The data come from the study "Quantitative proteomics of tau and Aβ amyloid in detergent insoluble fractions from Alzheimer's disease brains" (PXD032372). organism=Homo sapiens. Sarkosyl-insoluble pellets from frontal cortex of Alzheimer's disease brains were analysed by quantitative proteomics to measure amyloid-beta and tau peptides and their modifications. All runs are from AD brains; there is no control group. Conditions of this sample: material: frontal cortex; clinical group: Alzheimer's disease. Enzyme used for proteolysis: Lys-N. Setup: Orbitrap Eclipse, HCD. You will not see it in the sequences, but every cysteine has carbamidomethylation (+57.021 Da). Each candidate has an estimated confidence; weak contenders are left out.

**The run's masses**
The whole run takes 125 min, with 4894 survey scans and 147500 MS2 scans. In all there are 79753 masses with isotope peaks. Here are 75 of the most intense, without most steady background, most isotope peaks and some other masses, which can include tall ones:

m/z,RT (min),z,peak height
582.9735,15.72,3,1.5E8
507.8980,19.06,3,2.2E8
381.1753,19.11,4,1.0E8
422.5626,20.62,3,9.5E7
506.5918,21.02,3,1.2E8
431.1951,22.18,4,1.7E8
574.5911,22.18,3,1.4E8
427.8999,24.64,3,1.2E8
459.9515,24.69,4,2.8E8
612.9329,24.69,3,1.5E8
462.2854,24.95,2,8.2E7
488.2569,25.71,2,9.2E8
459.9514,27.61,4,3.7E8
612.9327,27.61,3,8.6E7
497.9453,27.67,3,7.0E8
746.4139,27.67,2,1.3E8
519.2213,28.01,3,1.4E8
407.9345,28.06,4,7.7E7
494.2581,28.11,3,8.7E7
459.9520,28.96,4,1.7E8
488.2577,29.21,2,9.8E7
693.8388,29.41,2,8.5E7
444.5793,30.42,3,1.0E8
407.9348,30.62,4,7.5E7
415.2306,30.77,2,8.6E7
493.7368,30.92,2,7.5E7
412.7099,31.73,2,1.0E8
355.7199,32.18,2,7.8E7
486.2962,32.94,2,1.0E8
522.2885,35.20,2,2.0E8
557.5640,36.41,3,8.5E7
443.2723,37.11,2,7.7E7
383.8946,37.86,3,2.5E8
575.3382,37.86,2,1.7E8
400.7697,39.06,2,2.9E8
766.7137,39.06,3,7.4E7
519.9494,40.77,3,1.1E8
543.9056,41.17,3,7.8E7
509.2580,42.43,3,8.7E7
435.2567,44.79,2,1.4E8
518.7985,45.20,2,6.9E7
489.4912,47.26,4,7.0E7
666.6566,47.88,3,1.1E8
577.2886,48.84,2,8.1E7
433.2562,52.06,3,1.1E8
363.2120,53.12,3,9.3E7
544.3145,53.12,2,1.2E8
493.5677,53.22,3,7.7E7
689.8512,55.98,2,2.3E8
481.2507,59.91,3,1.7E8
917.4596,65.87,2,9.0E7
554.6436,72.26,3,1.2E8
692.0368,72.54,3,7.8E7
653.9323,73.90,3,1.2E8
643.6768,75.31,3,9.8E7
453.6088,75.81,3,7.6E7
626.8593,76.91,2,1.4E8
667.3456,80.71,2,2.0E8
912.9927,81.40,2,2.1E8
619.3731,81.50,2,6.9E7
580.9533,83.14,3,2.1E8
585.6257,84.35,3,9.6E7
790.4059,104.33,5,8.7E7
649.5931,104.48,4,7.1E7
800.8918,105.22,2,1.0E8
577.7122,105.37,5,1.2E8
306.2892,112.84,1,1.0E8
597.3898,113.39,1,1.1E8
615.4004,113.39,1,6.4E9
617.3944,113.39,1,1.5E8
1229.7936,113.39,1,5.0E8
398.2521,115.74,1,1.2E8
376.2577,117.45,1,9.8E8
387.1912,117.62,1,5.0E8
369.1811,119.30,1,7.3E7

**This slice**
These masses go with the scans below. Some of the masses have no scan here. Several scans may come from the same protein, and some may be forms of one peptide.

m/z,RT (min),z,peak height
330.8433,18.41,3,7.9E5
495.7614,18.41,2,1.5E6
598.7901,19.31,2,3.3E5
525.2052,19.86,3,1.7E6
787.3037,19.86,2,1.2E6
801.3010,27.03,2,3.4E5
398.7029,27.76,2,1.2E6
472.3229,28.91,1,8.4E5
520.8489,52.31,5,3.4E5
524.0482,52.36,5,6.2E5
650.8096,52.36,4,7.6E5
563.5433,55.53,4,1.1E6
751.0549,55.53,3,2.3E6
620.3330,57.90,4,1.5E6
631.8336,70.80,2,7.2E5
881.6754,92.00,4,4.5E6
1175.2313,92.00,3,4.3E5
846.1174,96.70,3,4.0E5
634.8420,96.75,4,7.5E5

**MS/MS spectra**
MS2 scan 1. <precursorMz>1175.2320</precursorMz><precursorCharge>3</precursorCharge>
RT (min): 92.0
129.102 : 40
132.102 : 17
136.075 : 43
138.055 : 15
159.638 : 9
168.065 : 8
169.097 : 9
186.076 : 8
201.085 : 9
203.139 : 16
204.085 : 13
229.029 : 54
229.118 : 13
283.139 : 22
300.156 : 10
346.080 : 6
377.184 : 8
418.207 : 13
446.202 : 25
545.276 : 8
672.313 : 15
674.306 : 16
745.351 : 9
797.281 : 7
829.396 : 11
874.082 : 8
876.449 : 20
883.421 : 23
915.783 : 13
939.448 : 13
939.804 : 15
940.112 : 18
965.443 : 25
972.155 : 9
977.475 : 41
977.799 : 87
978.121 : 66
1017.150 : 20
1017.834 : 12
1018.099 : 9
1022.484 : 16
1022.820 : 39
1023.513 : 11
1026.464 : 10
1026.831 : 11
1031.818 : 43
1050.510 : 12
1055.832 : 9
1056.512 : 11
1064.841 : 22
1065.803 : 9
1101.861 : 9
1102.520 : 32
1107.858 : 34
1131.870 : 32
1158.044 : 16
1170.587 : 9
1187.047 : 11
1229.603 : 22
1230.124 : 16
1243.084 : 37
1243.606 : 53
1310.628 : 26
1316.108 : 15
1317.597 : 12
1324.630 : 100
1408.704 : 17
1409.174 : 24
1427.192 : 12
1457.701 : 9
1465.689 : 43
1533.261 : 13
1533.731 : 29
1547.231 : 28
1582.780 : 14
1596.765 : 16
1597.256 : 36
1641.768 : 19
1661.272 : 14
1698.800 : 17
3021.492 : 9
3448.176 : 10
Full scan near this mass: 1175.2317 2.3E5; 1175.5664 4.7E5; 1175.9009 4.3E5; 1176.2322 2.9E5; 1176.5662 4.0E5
Plausible peptides:
- KLGEEDEQGWCRGRLDSGQLGLYPANYVEAI [0.90]
From: Protein kinase C and casein kinase substrate in neurons protein 1 (PACSIN1, Q9BY11)
Labelled peaks: 1324.630 b23^2; 1465.689 b26^2; 136.075 imm(Y); 1243.084 b22^2; 1597.256 b28^2+i; 1547.231 b27^2; 965.443 b16^2; 446.202 internal YPAN; 283.139 internal PAN; 876.449 y8; 1641.768 y29^2; 132.102 y1; 1596.765 b28^2; 1022.484 y9-17; 203.139 y2; 1158.044 b20^2; 672.313 b6; 1316.108 b23-17^2; 1661.272 b29^2; 300.156 internal LGE; 377.184 internal NYV

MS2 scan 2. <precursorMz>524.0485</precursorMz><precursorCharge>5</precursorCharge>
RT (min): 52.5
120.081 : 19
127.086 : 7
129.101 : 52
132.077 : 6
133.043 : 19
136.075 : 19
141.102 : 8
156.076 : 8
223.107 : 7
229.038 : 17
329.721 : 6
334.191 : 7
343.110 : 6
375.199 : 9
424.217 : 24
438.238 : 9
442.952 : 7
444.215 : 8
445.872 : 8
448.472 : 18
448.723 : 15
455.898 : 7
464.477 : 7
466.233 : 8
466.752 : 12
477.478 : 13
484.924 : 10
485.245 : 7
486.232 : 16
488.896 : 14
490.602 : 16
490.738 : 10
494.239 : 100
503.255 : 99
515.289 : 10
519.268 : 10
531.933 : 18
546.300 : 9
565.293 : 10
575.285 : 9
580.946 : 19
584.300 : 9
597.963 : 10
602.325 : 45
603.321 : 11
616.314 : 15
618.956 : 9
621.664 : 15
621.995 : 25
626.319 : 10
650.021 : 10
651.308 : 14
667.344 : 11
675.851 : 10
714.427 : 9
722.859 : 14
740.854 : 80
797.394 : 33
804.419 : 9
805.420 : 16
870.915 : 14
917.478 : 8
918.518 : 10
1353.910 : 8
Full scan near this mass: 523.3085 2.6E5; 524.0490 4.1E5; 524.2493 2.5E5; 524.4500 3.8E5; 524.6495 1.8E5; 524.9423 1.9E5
Plausible peptides:
- KRIDDGHRLCNDLM(ox)NCVQERA [0.99]
From: Protein kinase C and casein kinase substrate in neurons protein 1 (PACSIN1, Q9BY11)
Labelled peaks: 494.239 b12^3; 503.255 y4; 740.854 b12^2; 602.325 y5; 797.394 b13^2; 580.946 b14^3; 133.043 imm(C(cam)); 531.933 b13^3; 486.232 y4-17; 870.915 b14^2; 667.344 b6-18; 626.319 b10^2; 618.956 b15^3; 546.300 b9^2; 375.199 y3; 485.245 y4-18; 455.898 b11^3

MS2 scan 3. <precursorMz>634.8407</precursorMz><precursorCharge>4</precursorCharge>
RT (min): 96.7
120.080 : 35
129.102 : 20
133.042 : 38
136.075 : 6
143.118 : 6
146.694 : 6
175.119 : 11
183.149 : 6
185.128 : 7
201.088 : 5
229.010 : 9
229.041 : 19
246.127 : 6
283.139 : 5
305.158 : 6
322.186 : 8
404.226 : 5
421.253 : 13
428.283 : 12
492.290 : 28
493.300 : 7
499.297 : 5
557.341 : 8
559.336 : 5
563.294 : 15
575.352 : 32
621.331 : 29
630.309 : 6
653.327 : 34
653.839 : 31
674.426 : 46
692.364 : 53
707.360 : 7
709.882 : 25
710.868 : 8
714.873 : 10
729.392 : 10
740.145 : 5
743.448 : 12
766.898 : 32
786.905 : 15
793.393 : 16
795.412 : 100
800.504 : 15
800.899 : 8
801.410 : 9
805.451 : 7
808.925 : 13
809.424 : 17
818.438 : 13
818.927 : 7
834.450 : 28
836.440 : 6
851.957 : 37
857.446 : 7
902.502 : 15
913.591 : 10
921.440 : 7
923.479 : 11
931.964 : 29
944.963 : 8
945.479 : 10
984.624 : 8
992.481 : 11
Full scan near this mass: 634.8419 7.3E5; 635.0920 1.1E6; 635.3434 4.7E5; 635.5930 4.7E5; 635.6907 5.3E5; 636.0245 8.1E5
Plausible peptides:
- KSVLFVCLGNICRSPIAEAVFR [0.99]
From: Low molecular weight phosphotyrosine protein phosphatase (ACP1, P24666)
Labelled peaks: 795.412 y14^2; 692.364 y6; 674.426 b6; 133.042 imm(C(cam)); 851.957 y15^2; 120.080 imm(F); 766.898 y13^2; 575.352 b5; 621.331 y5; 931.964 y16^2; 834.450 b7; 492.290 y4; 709.882 y12^2; 809.424 b14-18^2+i; 902.502 y8; 421.253 y3; 808.925 b14-18^2; 428.283 b4; 175.119 y1; 322.186 y2; 557.341 b5-18; 185.128 internal IA; 805.451 y7; 857.446 b15-18^2; 305.158 y2-17; 404.226 y3-17; 201.088 internal AE
Likely interfering peptide: KILLANFLAQTEALM(ox)RG/3 at m/z 635.69, with 563.294 y5; 921.440 y8; 984.624 b9; 992.481 y9

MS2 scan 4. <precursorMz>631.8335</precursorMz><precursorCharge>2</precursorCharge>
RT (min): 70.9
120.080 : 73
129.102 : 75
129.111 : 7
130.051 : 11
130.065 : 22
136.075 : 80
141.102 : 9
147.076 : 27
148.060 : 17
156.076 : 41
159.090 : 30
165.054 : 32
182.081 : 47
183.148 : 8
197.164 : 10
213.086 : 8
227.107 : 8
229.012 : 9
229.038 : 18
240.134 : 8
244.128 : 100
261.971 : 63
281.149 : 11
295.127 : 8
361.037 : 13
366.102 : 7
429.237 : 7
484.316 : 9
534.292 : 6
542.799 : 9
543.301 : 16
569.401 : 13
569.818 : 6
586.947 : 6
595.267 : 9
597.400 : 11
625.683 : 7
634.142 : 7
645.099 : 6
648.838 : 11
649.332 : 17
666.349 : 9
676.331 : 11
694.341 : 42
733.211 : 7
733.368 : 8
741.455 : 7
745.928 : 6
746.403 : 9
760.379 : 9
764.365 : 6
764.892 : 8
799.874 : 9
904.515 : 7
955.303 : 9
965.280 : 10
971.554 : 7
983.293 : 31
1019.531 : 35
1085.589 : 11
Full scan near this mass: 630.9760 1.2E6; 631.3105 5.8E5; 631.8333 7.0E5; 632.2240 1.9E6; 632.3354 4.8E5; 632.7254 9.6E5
Plausible peptides:
- KIELLGSYDPQ [0.99]
From: Low molecular weight phosphotyrosine protein phosphatase (ACP1, P24666)
Labelled peaks: 244.128 y2; 136.075 imm(Y); 1019.531 b9; 147.076 y1; 569.401 a5; 130.051 y1-17; 597.400 b5; 484.316 b4; 904.515 b8; 741.455 b7

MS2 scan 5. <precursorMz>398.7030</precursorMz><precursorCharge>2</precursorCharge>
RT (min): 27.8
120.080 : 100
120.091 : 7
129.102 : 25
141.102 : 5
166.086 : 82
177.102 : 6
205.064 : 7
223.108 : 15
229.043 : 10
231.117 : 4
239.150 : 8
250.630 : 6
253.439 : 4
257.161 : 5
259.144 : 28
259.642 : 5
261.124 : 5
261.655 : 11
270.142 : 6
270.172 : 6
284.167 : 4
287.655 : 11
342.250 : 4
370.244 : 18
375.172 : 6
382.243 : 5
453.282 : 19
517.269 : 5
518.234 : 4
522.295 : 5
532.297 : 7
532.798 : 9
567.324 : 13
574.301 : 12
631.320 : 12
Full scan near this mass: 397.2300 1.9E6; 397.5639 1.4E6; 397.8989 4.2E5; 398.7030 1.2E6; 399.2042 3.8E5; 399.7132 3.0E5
Plausible peptides:
- KQIM(ox)GGF [0.99]
From: Protein kinase C and casein kinase substrate in neurons protein 1 (PACSIN1, Q9BY11)
Labelled peaks: 120.080 imm(F); 166.086 y1; 259.144 b4^2; 453.282 b4-64; 370.244 b3; 223.108 y2; 567.324 b6-64; 574.301 b5; 631.320 b6; 287.655 b5^2; 239.150 b2-18; 205.064 internal M(ox)G; 375.172 internal IM(ox)GG; 250.630 b4-17^2; 257.161 b2; 342.250 a3

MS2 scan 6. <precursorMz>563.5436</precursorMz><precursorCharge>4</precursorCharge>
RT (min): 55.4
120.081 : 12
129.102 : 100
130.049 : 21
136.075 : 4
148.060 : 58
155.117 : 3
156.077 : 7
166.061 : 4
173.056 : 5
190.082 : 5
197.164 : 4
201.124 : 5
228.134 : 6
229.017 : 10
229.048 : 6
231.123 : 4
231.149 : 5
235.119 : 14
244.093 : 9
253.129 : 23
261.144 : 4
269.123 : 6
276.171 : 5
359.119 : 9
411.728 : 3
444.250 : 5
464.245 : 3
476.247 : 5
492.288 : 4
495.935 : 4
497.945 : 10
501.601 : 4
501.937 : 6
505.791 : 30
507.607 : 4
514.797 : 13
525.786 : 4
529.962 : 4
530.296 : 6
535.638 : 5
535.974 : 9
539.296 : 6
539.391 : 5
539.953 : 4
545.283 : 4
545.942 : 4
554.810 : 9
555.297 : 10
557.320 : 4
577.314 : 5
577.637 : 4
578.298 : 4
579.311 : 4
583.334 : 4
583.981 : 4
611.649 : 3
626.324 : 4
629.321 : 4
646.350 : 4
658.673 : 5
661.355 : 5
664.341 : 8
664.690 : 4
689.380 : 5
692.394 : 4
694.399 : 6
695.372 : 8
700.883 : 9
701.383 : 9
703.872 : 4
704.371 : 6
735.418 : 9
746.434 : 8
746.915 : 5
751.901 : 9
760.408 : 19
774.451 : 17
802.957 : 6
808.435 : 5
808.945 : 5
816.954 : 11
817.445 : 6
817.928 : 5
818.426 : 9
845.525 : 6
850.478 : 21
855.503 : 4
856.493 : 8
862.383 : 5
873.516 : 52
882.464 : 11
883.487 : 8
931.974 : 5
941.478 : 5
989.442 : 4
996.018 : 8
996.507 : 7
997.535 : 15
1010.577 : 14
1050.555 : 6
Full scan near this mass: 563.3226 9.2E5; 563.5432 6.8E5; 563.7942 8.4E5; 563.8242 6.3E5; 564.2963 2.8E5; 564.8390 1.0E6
Plausible peptides:
- KVSELHQEVKNNLLNEDLE [0.99]
From: Protein kinase C and casein kinase substrate in neurons protein 1 (PACSIN1, Q9BY11)
Labelled peaks: 148.060 y1; 130.049 y1-18; 760.408 b13^2; 816.954 b14^2; 751.901 b13-17^2; 359.119 internal NED; 664.341 b17^3; 996.018 b17^2; 695.372 b12-17^2; 704.371 b12^2+i; 1050.555 b9; 694.399 b6; 476.247 b8^2; 444.250 b4; 808.435 b14-17^2; 525.786 b9^2; 557.320 b5; 261.144 y2; 703.872 b12^2; 411.728 b7^2
Likely interfering peptide: KFGTINIVHP/2 at m/z 563.32, with 253.129 y2; 276.171 b2; 774.451 b7; 850.478 y8; 873.516 b8; 1010.577 b9

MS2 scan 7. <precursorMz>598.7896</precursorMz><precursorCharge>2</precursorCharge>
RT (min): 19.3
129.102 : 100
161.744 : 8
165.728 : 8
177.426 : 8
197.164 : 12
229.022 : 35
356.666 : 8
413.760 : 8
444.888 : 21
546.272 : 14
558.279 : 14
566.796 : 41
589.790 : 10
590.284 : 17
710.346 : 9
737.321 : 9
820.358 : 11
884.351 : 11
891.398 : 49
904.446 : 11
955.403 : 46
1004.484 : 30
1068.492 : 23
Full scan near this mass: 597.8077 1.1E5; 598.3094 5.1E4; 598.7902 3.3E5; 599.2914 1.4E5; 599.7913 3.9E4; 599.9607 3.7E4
Plausible peptides:
- KLAM(ox)TREMNS [0.65]
- KLAMTREM(ox)NS [0.30]
The site of the modification is ambiguous.
From: Protein kinase C and casein kinase substrate in neurons protein 1 (PACSIN1, Q9BY11)
Labelled peaks for the leading candidate: 891.398 y8-64; 955.403 y8; 566.796 precursor-64^2; 1004.484 y9-64; 1068.492 y9; 590.284 precursor-17^2; 546.272 b9^2; 884.351 y7; 820.358 y7-64; 589.790 precursor-18^2; 737.321 y6

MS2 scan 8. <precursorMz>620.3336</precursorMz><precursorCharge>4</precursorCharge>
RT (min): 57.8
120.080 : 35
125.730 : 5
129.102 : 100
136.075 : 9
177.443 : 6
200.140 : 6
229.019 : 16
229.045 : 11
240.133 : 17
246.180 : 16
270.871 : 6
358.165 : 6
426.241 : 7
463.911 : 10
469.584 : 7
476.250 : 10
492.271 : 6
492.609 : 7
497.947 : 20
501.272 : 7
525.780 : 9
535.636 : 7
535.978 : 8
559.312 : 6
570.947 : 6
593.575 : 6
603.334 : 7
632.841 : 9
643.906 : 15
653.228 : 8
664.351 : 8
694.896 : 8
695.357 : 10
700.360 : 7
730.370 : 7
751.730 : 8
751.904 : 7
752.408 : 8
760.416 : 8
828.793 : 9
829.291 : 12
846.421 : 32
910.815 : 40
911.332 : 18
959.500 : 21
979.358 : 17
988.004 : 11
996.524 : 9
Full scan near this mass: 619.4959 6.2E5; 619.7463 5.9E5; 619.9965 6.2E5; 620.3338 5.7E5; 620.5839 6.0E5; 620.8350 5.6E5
Relative to scan 6, this peptide measures about 227.16 Da heavier. The peaks in common include scan 6's b8^2, b9^2, b13^2 and b17^3.
Plausible peptides:
- KVSELHQEVKNNLLNEDLEKV [0.90]
From: Protein kinase C and casein kinase substrate in neurons protein 1 (PACSIN1, Q9BY11)
Labelled peaks: 846.421 y7; 959.500 y8; 246.180 y2; 695.357 b12-17^2; 476.250 b8^2; 525.780 b9^2; 760.416 b13^2; 664.351 b17^3; 752.408 b13-17^2+i; 469.584 b12^3; 751.904 b13-17^2; 603.334 y5; 426.241 b4-18

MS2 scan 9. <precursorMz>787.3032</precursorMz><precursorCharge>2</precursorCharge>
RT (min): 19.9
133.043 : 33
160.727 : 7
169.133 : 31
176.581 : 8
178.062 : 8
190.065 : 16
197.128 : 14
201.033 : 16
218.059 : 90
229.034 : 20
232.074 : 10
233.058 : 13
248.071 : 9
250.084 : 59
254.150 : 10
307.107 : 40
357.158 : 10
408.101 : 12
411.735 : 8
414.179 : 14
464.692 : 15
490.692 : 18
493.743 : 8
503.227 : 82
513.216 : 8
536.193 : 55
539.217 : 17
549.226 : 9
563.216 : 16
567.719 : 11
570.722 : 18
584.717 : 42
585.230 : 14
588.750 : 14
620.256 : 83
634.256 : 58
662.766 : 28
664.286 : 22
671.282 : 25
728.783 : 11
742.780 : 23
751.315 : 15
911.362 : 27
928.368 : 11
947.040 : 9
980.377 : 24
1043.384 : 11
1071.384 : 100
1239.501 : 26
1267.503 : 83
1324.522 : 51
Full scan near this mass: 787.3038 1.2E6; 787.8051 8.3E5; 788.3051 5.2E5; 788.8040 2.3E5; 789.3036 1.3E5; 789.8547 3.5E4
Plausible peptides:
- KKSCCSCCPVGCA [0.99]
From: Metallothionein-2 (MT2A, P02795) (or a close relative)
Labelled peaks: 1071.384 b8; 218.059 internal GC; 1267.503 b10; 503.227 y5; 250.084 y2; 634.256 b10^2; 536.193 b8^2; 1324.522 b11; 584.717 b9^2; 307.107 y3; 133.043 imm(C(cam)); 169.133 internal PV-28; 662.766 b11^2; 911.362 b7; 1239.501 a10; 742.780 b12^2; 664.286 b5; 190.065 internal GC-28; 751.315 b6; 414.179 internal CPVG; 197.128 internal PV; 408.101 internal SCC; 1043.384 a8; 254.150 internal PVG; 357.158 internal CPV; 232.074 y2-18; 248.071 internal SC

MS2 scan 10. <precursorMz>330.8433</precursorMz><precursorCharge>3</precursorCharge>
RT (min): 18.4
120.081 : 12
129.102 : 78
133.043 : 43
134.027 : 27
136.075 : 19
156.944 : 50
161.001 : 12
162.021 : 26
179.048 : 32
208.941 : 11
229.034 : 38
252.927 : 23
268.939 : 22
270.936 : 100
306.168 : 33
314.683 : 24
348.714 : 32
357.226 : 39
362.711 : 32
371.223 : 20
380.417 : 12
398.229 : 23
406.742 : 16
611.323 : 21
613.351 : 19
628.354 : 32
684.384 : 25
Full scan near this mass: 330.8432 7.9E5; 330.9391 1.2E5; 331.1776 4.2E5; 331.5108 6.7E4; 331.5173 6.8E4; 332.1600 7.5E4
Plausible peptides:
- KKAYHLAC [0.98]
From: Protein kinase C and casein kinase substrate in neurons protein 1 (PACSIN1, Q9BY11)
Labelled peaks: 129.102 b2^2; 133.043 imm(C(cam)); 306.168 b5-17^2; 362.711 b6-17^2; 628.354 b5; 179.048 y1; 314.683 b5^2; 398.229 b7-17^2; 611.323 b5-17; 371.223 b6^2; 136.075 imm(Y); 406.742 b7^2

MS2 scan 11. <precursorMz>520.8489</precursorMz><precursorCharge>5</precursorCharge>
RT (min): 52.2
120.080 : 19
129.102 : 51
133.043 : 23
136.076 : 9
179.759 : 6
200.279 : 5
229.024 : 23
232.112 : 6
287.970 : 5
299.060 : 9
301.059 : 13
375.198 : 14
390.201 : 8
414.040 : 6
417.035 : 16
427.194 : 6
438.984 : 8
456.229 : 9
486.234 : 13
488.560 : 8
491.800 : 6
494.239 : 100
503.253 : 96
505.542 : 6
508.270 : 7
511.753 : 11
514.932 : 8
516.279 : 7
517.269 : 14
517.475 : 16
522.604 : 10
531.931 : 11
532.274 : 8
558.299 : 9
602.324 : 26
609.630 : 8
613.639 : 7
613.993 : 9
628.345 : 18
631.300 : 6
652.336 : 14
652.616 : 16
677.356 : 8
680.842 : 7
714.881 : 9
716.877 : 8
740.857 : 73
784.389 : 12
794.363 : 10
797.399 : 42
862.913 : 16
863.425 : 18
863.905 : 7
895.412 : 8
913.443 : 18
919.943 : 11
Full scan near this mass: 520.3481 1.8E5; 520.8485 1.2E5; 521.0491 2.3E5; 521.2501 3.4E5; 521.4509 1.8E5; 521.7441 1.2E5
Relative to scan 2, this peptide measures about 16.00 Da lighter. The peaks in common include that scan's b12^2, b12^3, b13^2, b13^3, y3, y4 and y5. Moved by the same mass, divided by the ion's charge: scan 2's b14^2 to 862.913.
Plausible peptides:
- KRIDDGHRLCNDLMNCVQERA [0.90]
From: Protein kinase C and casein kinase substrate in neurons protein 1 (PACSIN1, Q9BY11)
Labelled peaks: 494.239 b12^3; 503.253 y4; 740.857 b12^2; 797.399 b13^2; 602.324 y5; 133.043 imm(C(cam)); 628.345 b5; 862.913 b14^2; 375.198 y3; 486.234 y4-17; 919.943 b15^2; 531.931 b13^3; 613.639 b15^3

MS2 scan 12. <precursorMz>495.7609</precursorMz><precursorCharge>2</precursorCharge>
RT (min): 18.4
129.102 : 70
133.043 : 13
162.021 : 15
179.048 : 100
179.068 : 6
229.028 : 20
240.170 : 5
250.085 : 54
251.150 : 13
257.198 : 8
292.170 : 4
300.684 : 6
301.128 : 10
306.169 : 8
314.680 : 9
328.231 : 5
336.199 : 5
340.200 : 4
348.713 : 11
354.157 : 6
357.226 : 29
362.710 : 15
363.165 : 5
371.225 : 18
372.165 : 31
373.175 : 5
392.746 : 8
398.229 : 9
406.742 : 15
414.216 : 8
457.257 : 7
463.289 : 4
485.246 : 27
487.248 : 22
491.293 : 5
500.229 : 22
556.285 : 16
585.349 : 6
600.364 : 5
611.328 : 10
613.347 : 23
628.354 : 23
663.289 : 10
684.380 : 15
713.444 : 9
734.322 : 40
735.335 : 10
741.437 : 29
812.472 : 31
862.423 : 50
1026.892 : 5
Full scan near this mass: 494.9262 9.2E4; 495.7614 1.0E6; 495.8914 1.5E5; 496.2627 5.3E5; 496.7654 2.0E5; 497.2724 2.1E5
The same neutral mass as scan 10, at another charge and at about the same time. Recurring here: scan 10's b5, b5^2, b6^2, b7^2 and y1.
Plausible peptides:
- KKAYHLAC [0.99]
From: Protein kinase C and casein kinase substrate in neurons protein 1 (PACSIN1, Q9BY11)
Labelled peaks: 179.048 y1; 250.085 y2; 862.423 y7; 734.322 y6; 372.165 internal AYH; 812.472 b7; 741.437 b6; 485.246 internal AYHL; 628.354 b5; 487.248 precursor-17^2; 500.229 y4; 371.225 b6^2; 362.710 b6-17^2; 406.742 b7^2; 251.150 internal HL; 133.043 imm(C(cam)); 663.289 y5; 301.128 internal YH; 611.328 b5-17; 398.229 b7-17^2; 713.444 a6; 314.680 b5^2; 257.198 b2; 306.169 b5-17^2; 240.170 b2-17; 491.293 b4; 363.165 y3; 328.231 b3

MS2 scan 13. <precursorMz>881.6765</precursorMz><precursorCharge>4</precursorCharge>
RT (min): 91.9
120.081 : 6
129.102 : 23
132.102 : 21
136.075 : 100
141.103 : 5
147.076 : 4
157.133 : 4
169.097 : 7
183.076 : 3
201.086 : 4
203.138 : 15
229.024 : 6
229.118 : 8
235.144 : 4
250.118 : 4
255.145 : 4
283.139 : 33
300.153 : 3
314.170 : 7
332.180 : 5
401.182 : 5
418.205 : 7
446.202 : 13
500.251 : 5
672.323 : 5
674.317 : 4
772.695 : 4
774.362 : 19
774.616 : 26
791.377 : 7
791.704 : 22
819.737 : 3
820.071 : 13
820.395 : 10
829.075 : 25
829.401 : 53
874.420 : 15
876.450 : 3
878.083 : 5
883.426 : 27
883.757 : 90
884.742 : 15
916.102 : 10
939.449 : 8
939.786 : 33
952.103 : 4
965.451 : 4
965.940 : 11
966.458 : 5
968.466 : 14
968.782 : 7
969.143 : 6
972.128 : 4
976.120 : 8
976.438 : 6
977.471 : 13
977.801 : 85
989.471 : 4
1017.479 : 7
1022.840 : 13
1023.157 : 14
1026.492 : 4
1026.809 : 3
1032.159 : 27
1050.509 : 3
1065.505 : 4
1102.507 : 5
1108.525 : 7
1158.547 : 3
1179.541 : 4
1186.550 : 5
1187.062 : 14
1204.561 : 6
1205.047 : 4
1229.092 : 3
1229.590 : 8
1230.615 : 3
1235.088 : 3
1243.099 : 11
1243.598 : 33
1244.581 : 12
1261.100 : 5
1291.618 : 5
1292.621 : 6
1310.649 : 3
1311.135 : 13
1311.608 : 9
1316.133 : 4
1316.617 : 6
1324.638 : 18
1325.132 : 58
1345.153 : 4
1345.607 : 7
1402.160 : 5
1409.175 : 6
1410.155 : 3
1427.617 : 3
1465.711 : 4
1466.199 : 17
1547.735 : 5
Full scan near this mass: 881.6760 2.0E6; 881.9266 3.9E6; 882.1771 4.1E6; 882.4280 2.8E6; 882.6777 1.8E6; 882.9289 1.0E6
Same neutral mass as scan 1, at another charge and at about the same time. The peaks in common include that scan's b6, b16^2, b22^2, b23^2, b26^2, y1, y2 and y8.
Plausible peptides:
- KLGEEDEQGWCRGRLDSGQLGLYPANYVEAI [0.90]
From: Protein kinase C and casein kinase substrate in neurons protein 1 (PACSIN1, Q9BY11)
Labelled peaks: 136.075 imm(Y); 283.139 internal PAN; 883.426 b23^3; 829.075 b22^3; 132.102 y1; 1324.638 b23^2; 203.138 y2; 977.471 b26^3; 446.202 internal YPAN; 1243.099 b22^2; 939.449 b25^3; 791.377 b21^3; 314.170 y3-18; 401.182 b7^2; 332.180 y3; 1186.550 b21^2; 672.323 b6; 1261.100 y22-17^2; 141.103 b3-18^2; 965.451 b16^2; 674.317 internal PANYVE; 1465.711 b26^2; 1316.133 b23-17^2; 876.450 y8

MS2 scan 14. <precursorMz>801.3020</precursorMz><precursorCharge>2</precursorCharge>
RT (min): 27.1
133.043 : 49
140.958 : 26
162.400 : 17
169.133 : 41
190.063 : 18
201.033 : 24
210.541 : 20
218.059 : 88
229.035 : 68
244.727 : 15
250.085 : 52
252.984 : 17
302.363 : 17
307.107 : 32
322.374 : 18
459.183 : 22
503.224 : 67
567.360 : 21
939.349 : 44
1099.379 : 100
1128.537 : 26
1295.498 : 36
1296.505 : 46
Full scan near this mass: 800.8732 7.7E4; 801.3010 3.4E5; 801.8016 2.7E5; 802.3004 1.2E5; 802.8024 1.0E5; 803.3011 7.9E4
Plausible peptides:
- (fo)-KKSCCSCCPVGCA [0.35]
From: Metallothionein-2 (MT2A, P02795) (or a close relative), if the peptide is right
Labelled peaks: 1099.379 b8; 503.224 y5; 250.085 y2; 133.043 imm(C(cam)); 1296.505 b10+i; 939.349 b7; 1295.498 b10; 307.107 y3

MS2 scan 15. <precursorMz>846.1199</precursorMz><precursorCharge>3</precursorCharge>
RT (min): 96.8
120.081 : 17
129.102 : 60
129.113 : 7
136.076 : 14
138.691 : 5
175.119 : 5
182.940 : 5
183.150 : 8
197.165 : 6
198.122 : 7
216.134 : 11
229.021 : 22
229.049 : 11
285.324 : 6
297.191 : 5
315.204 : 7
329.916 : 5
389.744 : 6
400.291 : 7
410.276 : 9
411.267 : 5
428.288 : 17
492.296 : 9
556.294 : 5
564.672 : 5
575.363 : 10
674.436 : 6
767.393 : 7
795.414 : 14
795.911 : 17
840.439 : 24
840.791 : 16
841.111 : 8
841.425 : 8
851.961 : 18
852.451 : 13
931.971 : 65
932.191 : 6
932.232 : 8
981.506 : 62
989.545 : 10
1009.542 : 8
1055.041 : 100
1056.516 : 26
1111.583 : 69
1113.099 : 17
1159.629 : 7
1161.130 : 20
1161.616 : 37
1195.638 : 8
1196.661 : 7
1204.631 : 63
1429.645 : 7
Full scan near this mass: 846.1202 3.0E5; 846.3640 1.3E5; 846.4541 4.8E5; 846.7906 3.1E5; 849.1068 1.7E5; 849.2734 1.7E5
Same neutral mass as scan 3, at another charge and at about the same time. The peaks in common include scan 3's b4, b5, y1, y4, y14^2, y15^2 and y16^2.
Plausible peptides:
- KSVLFVCLGNICRSPIAEAVFR [0.99]
From: Low molecular weight phosphotyrosine protein phosphatase (ACP1, P24666)
Labelled peaks: 1055.041 y18^2; 1111.583 y19^2; 931.971 y16^2; 1204.631 y21^2; 981.506 y17^2; 840.439 precursor-17^3; 1161.130 y20^2; 851.961 y15^2; 120.081 imm(F); 428.288 b4; 795.911 y14^2+i; 795.414 y14^2; 216.134 b2; 989.545 y9; 575.363 b5; 492.296 y4; 410.276 b4-18; 1195.638 y21-18^2; 315.204 b3; 400.291 a4; 198.122 b2-18; 129.113 imm(R); 411.267 b4-17; 175.119 y1; 297.191 b3-18

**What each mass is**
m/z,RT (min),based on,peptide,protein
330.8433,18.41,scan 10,KKAYHLAC,PACSIN1
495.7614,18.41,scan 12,KKAYHLAC,PACSIN1
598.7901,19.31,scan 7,KLAM(ox)TREMNS (site uncertain),PACSIN1
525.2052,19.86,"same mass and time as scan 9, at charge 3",KKSCCSCCPVGCA,MT2A (or a close relative)
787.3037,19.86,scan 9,KKSCCSCCPVGCA,MT2A (or a close relative)
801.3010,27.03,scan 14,(fo)-KKSCCSCCPVGCA (only a guess),"MT2A (or a close relative), if the peptide is right"
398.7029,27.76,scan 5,KQIM(ox)GGF,PACSIN1
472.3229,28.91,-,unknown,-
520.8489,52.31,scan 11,KRIDDGHRLCNDLMNCVQERA,PACSIN1
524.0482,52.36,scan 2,KRIDDGHRLCNDLM(ox)NCVQERA,PACSIN1
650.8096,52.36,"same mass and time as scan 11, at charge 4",KRIDDGHRLCNDLMNCVQERA,PACSIN1
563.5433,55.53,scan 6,KVSELHQEVKNNLLNEDLE,PACSIN1
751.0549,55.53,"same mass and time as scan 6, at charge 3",KVSELHQEVKNNLLNEDLE,PACSIN1
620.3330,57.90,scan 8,KVSELHQEVKNNLLNEDLEKV,PACSIN1
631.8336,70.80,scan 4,KIELLGSYDPQ,ACP1
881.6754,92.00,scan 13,KLGEEDEQGWCRGRLDSGQLGLYPANYVEAI,PACSIN1
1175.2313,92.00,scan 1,KLGEEDEQGWCRGRLDSGQLGLYPANYVEAI,PACSIN1
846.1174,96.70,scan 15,KSVLFVCLGNICRSPIAEAVFR,ACP1
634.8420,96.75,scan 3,KSVLFVCLGNICRSPIAEAVFR,ACP1

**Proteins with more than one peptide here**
- Scans 1, 2, 5, 6, 7, 8, 10, 11, 12 and 13: 7 peptides of Protein kinase C and casein kinase substrate in neurons protein 1 (PACSIN1, Q9BY11). These scans cover residues 30-50, 93-113, 123-129, 157-164, 168-177 and 414-444 of its 444 residues.
- Scans 3, 4 and 15: 2 peptides of Low molecular weight phosphotyrosine protein phosphatase (ACP1, P24666). These scans cover residues 7-28 and 113-123 of its 158 residues.